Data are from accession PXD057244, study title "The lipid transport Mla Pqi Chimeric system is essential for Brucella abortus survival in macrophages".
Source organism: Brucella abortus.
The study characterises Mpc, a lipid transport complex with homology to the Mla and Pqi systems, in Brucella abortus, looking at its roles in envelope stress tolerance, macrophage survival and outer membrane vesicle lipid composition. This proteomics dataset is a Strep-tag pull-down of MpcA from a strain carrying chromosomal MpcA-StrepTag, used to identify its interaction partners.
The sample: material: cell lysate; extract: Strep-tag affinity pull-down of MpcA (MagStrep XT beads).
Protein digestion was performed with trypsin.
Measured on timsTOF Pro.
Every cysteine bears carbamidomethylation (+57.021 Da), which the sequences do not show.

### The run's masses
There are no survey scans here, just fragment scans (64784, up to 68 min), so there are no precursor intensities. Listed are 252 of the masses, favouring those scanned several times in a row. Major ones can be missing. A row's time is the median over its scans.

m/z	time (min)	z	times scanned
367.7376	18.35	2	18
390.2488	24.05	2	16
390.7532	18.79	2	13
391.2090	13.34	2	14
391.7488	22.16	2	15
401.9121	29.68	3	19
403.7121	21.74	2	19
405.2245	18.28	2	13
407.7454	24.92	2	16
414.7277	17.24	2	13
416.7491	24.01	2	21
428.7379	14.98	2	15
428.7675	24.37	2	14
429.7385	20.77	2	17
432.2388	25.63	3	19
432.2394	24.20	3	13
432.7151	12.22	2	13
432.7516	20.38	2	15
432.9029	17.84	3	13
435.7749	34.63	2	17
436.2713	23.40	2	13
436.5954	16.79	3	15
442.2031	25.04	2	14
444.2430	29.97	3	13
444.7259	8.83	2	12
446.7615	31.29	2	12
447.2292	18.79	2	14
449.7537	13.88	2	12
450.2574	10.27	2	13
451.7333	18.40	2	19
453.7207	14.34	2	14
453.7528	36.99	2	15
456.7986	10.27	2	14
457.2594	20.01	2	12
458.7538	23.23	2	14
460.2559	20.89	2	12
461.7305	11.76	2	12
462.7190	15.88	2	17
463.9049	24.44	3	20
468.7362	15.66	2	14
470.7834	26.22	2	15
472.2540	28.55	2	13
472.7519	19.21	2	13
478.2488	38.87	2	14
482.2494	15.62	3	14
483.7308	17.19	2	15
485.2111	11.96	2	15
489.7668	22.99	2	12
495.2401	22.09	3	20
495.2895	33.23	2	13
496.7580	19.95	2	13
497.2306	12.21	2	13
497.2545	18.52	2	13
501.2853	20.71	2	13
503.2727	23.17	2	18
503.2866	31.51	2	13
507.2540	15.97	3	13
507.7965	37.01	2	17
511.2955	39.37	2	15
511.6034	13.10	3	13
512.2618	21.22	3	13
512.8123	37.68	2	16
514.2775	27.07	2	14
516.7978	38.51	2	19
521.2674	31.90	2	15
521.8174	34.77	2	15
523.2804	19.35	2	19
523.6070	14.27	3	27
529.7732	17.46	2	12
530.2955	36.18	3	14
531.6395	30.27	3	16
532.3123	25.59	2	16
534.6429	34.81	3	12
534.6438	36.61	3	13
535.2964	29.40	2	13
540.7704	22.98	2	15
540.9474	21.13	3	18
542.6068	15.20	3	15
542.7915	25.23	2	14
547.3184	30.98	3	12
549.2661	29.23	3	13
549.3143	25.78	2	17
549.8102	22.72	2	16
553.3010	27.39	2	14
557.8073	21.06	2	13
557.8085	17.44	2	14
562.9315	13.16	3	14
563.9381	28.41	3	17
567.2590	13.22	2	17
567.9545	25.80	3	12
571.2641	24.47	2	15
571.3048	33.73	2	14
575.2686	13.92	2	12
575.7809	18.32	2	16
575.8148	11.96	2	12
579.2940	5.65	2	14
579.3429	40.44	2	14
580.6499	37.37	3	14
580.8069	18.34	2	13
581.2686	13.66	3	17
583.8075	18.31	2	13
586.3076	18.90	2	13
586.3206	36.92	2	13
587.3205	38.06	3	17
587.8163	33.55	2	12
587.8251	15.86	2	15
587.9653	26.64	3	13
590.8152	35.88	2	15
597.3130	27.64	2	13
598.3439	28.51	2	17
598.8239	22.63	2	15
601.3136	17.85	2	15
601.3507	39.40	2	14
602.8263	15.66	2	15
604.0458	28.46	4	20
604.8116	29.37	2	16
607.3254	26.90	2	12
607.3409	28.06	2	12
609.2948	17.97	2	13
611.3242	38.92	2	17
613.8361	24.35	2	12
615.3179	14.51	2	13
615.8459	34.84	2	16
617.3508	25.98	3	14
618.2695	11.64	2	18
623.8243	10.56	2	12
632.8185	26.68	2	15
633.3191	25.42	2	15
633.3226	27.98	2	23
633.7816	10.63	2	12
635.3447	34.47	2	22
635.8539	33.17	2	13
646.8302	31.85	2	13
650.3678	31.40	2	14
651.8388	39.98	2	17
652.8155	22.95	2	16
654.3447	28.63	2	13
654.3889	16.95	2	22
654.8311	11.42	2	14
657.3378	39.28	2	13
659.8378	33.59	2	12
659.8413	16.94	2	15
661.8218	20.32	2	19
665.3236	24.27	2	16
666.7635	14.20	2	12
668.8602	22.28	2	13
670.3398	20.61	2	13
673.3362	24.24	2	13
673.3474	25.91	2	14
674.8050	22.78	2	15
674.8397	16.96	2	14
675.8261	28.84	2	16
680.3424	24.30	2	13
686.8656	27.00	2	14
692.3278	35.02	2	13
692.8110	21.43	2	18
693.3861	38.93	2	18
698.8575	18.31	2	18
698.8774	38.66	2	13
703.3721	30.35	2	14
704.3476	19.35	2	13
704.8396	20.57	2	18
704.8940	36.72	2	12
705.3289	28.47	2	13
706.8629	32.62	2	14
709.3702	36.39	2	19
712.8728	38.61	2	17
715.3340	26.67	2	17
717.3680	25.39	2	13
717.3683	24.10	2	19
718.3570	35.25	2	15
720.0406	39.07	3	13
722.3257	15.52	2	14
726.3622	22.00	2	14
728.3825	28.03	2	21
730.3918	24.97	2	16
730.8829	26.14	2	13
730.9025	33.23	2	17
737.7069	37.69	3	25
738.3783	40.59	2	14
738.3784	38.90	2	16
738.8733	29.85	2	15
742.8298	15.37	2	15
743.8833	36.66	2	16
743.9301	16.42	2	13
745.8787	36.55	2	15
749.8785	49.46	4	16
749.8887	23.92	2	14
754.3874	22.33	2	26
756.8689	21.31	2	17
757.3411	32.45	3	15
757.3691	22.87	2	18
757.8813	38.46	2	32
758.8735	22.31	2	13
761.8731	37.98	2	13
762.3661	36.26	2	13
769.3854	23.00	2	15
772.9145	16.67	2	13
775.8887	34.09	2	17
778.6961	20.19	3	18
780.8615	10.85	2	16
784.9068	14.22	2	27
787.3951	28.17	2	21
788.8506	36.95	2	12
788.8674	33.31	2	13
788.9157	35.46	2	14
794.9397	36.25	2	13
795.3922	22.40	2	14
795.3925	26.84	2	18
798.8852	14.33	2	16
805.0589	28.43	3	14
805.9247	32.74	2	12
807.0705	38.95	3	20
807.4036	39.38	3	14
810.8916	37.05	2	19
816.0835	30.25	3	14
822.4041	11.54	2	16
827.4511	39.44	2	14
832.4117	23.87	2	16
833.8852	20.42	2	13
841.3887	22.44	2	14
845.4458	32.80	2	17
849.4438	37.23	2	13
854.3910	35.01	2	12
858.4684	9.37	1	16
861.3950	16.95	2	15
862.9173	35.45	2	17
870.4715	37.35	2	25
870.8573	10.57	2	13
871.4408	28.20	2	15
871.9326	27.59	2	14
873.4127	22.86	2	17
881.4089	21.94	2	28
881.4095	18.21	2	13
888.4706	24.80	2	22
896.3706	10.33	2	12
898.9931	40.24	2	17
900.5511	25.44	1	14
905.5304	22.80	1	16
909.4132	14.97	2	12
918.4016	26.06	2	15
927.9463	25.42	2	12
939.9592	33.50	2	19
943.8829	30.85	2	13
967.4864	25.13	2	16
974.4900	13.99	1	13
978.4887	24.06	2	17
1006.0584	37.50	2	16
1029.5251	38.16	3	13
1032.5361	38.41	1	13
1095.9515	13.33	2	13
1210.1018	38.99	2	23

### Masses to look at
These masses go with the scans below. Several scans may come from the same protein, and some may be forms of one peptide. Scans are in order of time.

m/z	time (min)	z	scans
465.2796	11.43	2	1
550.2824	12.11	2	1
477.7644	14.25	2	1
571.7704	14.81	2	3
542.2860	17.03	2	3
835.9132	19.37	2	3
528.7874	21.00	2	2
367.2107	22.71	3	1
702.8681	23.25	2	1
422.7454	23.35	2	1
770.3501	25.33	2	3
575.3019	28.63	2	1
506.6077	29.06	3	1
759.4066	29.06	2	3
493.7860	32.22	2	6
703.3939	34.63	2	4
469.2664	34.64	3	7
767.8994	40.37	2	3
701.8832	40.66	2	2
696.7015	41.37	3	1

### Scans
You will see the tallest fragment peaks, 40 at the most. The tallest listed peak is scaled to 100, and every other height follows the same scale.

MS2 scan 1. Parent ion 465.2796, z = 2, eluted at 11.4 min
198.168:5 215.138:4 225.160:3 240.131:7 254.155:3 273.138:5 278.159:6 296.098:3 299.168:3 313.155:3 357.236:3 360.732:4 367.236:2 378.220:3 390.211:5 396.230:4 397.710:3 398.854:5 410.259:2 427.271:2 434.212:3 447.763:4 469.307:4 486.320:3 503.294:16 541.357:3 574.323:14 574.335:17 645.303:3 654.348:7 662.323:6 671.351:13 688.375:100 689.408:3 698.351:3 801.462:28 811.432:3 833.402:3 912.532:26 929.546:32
Annotated peaks:
mz,ion
390.211,y3
503.294,y4
574.335,y5
688.375,y6
801.462,y7
427.271,b4
378.220,b7++
671.351,y6-NH3
225.160,b2-NH3
215.138,LT internal
Best candidate: KLNALTNR, 0.99

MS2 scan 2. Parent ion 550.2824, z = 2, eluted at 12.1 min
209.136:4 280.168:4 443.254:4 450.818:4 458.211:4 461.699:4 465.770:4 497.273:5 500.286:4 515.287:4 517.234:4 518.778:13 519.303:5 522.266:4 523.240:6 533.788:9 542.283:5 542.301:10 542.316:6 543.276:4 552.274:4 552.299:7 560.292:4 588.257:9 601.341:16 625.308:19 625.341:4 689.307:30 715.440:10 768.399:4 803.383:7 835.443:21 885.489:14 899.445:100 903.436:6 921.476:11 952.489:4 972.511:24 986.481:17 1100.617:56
Annotated peaks:
mz,ion
588.257,y4
689.307,y5
899.445,y7
986.481,y8
625.308,y5-CH4SO
835.443,y7-CH4SO
280.168,b3-H2O
Best candidate: LSPITHEM(ox)R, 0.98

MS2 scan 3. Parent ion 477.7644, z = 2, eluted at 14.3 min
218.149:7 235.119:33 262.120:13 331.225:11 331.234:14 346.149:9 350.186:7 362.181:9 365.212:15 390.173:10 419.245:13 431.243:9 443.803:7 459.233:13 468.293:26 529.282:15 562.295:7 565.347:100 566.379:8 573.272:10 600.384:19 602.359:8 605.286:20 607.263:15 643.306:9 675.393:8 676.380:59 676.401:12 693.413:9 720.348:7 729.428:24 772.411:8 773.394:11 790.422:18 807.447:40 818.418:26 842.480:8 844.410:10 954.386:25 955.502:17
Annotated peaks:
mz,ion
218.149,y2
331.234,y3
468.293,y4
565.347,y5
693.413,y6
807.447,y7
262.120,b2
390.173,b3
676.380,y6-NH3
790.422,y7-NH3
607.263,b5-NH3
720.348,b6-NH3
362.181,a3
235.119,PH internal
Best candidate: FNQPHIAK, 0.99

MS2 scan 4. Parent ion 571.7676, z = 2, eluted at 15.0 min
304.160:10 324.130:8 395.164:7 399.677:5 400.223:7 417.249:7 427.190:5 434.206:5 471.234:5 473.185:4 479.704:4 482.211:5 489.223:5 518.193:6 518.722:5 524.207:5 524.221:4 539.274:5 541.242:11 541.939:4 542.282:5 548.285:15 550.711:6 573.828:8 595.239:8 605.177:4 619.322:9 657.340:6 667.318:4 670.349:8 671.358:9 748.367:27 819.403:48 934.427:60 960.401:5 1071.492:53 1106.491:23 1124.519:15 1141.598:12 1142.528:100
Annotated peaks:
mz,ion
304.160,y2
417.249,y3
548.285,y4
619.322,y5
748.367,y6
819.403,y7
934.427,y8
1071.492,y9
324.130,b3
395.164,b4
524.207,b5
595.239,b6
400.223,y3-NH3
1142.528,p
Best candidate: AHDAEAMIER, 0.99

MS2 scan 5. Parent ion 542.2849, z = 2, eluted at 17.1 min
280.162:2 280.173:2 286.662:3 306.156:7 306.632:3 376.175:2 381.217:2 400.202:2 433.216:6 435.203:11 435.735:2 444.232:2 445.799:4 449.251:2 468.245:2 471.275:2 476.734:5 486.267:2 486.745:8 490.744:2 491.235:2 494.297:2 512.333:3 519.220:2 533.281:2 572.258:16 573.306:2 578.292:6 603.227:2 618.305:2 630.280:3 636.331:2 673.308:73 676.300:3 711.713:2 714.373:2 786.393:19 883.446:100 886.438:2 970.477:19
Relative to scan 2, the neutral mass is about 16.00 Da lighter. Shifted by that mass: scan 2's y4 to 572.258, y5 to 673.308, y7 to 883.446, y8 to 970.477.
Annotated peaks:
mz,ion
306.156,y2
435.203,y3
572.258,y4
673.308,y5
786.393,y6
883.446,y7
970.477,y8
476.734,y8-H2O++
280.162,b3-H2O
494.297,b5-H2O
533.281,p-H2O++
449.251,PITH internal
578.292,PITHE internal
Best candidate: LSPITHEMR, 0.99

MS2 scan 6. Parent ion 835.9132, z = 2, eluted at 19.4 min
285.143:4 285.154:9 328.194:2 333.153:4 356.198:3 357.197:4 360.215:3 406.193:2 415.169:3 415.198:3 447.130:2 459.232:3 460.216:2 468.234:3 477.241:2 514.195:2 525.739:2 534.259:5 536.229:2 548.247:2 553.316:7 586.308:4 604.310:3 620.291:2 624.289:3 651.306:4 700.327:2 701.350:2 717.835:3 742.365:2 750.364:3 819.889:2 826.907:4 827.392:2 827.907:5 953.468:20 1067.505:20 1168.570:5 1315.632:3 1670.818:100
Annotated peaks: none made
Best candidate: no peptide assigned

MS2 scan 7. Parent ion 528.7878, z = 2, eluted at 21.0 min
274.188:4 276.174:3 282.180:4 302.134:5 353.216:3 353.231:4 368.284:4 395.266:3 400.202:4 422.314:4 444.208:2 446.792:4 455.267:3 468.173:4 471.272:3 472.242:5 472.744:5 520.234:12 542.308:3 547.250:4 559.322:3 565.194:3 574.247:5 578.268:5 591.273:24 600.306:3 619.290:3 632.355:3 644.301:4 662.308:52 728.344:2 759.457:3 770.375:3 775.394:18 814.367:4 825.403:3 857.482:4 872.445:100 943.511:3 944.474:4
Annotated peaks:
mz,ion
520.234,y4
591.273,y5
662.308,y6
775.394,y7
872.445,y8
472.242,y9++
282.180,b3
395.266,b4
574.247,y5-NH3
644.301,y6-H2O
302.134,AET internal
353.216,APLA internal
472.744,y9++ M+1
Best candidate: IAPLAAETDR, 0.99

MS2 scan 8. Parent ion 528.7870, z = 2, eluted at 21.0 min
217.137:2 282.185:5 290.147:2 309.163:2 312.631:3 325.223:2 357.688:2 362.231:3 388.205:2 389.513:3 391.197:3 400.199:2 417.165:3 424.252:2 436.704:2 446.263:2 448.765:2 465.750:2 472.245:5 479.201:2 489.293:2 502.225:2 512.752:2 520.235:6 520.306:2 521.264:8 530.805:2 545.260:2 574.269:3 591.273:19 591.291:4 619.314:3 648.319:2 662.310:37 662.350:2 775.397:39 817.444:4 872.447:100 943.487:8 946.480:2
Same precursor as scan 7 and at about the same time. The peaks in common include scan 7's b3, y4, y5, y6, y7, y8 and y9++.
Annotated peaks:
mz,ion
290.147,y2
391.197,y3
520.235,y4
591.273,y5
662.310,y6
775.397,y7
388.205,y7++
872.447,y8
943.487,y9
472.245,y9++
282.185,b3
502.225,y4-H2O
417.165,AETD internal
Best candidate: IAPLAAETDR, 0.99

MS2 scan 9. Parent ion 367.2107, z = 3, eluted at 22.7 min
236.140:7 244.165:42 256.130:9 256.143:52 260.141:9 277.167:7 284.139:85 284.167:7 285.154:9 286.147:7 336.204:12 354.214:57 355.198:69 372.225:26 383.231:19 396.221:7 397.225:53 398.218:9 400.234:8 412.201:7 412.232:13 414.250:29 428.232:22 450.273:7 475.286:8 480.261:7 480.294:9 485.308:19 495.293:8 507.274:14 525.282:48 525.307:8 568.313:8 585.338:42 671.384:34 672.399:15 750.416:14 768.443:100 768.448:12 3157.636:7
Annotated peaks: none made
Best candidate: not identified
Some peaks fit a peptide that may have been co-isolated: AMKPWIQPK, 3+, precursor 366.88. Ions: y2 244.165, y3 372.225, b4 428.232, y4 485.308, y5 671.384, y6 768.443

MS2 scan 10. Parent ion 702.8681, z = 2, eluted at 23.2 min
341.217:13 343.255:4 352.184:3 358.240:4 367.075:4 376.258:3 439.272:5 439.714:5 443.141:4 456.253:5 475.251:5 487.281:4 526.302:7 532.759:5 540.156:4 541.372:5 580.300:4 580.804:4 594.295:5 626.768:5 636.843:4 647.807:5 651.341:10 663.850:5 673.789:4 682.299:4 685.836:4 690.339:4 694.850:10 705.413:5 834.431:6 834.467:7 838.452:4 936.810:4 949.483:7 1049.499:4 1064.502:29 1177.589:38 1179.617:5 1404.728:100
Annotated peaks:
mz,ion
376.258,y3
705.413,y6
834.467,y7
949.483,y8
475.251,y8++
1064.502,y9
532.759,y9++
1177.589,y10
341.217,b3
456.253,b4
358.240,y3-H2O
580.300,y10-H2O++
636.843,y11-H2O++
682.299,b6-H2O
1404.728,p
580.804,y10-H2O++ M+1
Best candidate: NLIDDEDTITKK, 0.99

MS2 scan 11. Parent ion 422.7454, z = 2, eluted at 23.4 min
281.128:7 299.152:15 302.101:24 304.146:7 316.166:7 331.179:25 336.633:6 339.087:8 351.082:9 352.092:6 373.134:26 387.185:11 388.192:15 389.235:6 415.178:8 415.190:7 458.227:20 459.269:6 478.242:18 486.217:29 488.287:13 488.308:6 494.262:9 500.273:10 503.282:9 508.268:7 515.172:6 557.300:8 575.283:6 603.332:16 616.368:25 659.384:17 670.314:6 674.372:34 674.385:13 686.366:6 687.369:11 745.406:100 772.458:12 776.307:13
Annotated peaks: none made
Best candidate: not identified

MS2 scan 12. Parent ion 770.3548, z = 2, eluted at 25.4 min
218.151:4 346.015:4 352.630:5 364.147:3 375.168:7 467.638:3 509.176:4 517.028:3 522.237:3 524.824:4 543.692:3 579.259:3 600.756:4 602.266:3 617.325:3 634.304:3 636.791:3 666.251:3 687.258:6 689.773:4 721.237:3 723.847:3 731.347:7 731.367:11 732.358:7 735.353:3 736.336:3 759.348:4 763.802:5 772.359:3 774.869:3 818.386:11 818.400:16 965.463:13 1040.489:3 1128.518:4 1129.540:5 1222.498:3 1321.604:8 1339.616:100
Annotated peaks:
mz,ion
218.151,y2
634.304,y6
731.347,y7
818.386,y8
965.463,y9
1128.518,y10
1339.616,y12
1321.604,y12-H2O
375.168,PNY internal
522.237,PNYF internal
Best candidate: AEPNYFSPASEEAK, 0.99

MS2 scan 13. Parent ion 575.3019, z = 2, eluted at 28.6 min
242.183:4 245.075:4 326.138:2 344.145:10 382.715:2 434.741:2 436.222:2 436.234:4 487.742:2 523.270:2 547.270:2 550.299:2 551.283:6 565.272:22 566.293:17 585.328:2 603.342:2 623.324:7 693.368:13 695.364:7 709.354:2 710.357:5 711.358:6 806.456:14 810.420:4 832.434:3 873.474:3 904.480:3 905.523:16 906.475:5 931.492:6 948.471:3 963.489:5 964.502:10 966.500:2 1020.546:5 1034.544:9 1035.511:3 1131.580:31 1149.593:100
Annotated peaks:
mz,ion
436.234,y4
565.272,y5
693.368,y6
806.456,y7
905.523,y8
1020.546,y9
245.075,b2
344.145,b3
585.328,b5
547.270,y5-H2O
326.138,b3-H2O
566.293,p-H2O++
1149.593,p
Best candidate: EDVLKEFGGR, 0.99

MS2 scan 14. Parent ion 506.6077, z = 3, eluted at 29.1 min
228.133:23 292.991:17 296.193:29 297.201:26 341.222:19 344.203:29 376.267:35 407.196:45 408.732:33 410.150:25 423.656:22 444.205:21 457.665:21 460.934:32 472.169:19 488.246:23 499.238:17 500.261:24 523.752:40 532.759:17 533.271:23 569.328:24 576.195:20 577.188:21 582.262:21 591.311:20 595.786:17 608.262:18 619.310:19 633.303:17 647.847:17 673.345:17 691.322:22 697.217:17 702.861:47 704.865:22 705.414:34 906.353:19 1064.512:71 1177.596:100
Relative to scan 10, this peptide measures about 113.08 Da heavier. Shared peaks include that scan's y6, y9, y9++ and y10. Shifted by that mass: scan 10's b4 to 569.328 (b5 here).
Annotated peaks:
mz,ion
705.414,y6
1064.512,y9
532.759,y9++
1177.596,y10
702.861,y12++
228.133,b2
341.222,b3
569.328,b5
344.203,y6-H2O++
408.732,y7-H2O++
523.752,y9-H2O++
Best candidate: INLIDDEDTITKK, 0.99

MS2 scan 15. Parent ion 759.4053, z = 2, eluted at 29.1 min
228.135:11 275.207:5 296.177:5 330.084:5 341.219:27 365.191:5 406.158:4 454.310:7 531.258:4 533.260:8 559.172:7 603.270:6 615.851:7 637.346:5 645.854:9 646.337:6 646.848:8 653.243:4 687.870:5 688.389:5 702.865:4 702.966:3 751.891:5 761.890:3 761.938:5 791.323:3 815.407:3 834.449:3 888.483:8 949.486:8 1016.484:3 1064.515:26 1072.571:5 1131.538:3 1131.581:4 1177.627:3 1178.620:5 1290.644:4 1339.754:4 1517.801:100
Same neutral mass as scan 14, at another charge and at about the same time. Recurring here: that scan's b2, b3, y9 and y12++.
Annotated peaks:
mz,ion
275.207,y2
834.449,y7
949.486,y8
1064.515,y9
645.854,y11++
702.865,y12++
228.135,b2
341.219,b3
454.310,b4
688.389,y6-NH3
1517.801,p
Best candidate: INLIDDEDTITKK, 0.99

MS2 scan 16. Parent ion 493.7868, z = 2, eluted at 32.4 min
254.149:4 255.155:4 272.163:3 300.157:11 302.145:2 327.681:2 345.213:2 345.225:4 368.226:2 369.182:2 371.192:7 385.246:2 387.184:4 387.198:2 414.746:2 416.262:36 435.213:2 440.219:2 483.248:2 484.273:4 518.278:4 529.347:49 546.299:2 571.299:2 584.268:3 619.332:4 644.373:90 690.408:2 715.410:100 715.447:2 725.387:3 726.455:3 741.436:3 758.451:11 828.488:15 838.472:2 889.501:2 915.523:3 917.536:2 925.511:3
Annotated peaks:
mz,ion
345.225,y3
416.262,y4
529.347,y5
644.373,y6
715.410,y7
828.488,y8
414.746,y8++
915.523,y9
272.163,b3
571.299,b6
254.149,b3-H2O
440.219,b5-H2O
300.157,LAD internal
371.192,ADLA internal
387.184,SLAD internal
Best candidate: ASLADLAVAR, 0.99

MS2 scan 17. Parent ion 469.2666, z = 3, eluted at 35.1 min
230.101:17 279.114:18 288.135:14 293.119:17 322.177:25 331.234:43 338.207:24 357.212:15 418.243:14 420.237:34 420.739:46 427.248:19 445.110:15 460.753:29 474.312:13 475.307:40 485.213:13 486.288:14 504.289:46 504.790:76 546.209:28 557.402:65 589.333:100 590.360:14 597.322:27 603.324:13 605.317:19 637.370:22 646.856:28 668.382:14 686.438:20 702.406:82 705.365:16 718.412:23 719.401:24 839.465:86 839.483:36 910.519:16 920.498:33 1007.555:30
Annotated peaks:
mz,ion
474.312,y4
589.333,y5
702.406,y6
839.465,y7
420.237,y7++
910.519,y8
1007.555,y9
504.289,y9++
597.322,y11++
646.856,y12++
Best candidate: LVADPAHIDSVLR, 0.99

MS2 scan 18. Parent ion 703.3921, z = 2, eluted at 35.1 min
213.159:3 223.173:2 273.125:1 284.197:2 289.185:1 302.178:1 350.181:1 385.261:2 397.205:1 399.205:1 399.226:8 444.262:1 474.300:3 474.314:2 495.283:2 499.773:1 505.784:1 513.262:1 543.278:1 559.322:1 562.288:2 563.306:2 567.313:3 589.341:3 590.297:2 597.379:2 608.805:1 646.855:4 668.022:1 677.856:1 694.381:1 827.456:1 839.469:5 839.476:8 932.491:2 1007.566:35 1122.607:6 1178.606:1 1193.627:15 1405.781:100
The same neutral mass as scan 17, at another charge and at about the same time. Shared peaks include that scan's y4, y5, y7, y9 and y12++.
Annotated peaks:
mz,ion
474.300,y4
589.341,y5
839.476,y7
1007.566,y9
1122.607,y10
1193.627,y11
646.855,y12++
213.159,b2
284.197,b3
399.226,b4
567.313,b6
932.491,b9
495.283,y9-H2O++
694.381,p-H2O++
1405.781,p
Best candidate: LVADPAHIDSVLR, 0.99

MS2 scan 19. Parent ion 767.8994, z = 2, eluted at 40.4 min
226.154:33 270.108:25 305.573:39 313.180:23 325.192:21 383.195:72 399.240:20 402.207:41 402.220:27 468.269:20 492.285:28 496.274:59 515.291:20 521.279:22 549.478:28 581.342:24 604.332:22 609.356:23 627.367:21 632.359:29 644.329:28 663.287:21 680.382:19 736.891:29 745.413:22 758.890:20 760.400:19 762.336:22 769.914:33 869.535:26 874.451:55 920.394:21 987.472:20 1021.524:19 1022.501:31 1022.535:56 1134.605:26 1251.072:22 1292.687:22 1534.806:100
Annotated peaks:
mz,ion
745.413,y6
874.451,y7
1021.524,y8
1134.605,y9
1292.687,y11
383.195,b4-H2O
496.274,b5-H2O
758.890,p-H2O++
1534.806,p
Best candidate: IEGTIFENEELLK, 0.90

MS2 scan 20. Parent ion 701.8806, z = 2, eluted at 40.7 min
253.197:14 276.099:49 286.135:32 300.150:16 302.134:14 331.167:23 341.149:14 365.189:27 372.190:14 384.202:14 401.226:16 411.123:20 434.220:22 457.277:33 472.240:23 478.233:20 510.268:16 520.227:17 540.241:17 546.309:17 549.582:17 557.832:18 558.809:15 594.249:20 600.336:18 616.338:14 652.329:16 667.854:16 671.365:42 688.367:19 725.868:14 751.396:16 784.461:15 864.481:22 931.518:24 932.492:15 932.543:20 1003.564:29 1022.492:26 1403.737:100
Annotated peaks:
mz,ion
600.336,y6
671.365,y7
784.461,y8
931.518,y9
472.240,b5
Best candidate: EVTAAFLAAGIDPK, 0.90

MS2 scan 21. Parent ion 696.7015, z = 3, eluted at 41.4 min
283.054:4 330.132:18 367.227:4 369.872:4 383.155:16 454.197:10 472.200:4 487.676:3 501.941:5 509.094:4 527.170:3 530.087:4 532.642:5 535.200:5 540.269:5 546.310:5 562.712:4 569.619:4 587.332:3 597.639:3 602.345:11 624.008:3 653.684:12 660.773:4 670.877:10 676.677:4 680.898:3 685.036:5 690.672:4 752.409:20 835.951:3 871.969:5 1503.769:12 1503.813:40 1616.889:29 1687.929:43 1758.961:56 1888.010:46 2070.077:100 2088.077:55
Annotated peaks: none made
Best candidate: unassigned

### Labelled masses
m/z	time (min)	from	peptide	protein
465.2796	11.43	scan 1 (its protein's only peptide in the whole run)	KLNALTNR	slyX (rests on one peptide)
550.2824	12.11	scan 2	LSPITHEM(ox)R	trpS
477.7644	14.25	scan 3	FNQPHIAK	sppA
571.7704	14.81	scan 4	AHDAEAMIER	sppA
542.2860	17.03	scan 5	LSPITHEMR	trpS
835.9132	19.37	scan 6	not assigned	-
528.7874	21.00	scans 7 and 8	IAPLAAETDR	ivd
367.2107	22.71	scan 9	not assigned	-
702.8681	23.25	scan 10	NLIDDEDTITKK	trpS
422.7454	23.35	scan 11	not assigned	-
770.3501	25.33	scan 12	AEPNYFSPASEEAK	sppA
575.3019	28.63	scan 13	EDVLKEFGGR	trpS
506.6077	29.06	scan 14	INLIDDEDTITKK	trpS
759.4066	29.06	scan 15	INLIDDEDTITKK	trpS
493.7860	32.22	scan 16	ASLADLAVAR	trpS
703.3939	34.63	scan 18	LVADPAHIDSVLR	trpS
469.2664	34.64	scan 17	LVADPAHIDSVLR	trpS
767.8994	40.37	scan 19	IEGTIFENEELLK	sppA
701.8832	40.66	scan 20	EVTAAFLAAGIDPK	trpS
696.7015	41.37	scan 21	not assigned	-

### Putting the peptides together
- Scans 2, 5, 10, 13, 14, 15, 16, 17, 18 and 20: 7 peptides of Tryptophan--tRNA ligase (trpS, Q57FN2). These scans cover residues 94-107, 259-271, 311-320, 327-345 and 347-359 of its 385 residues.
- Scans 3, 4, 12 and 19: 4 peptides of SppA, signal peptide peptidase SppA (sppA, Q57FM2). These scans cover residues 6-15, 50-57, 60-72 and 179-192 of its 331 residues.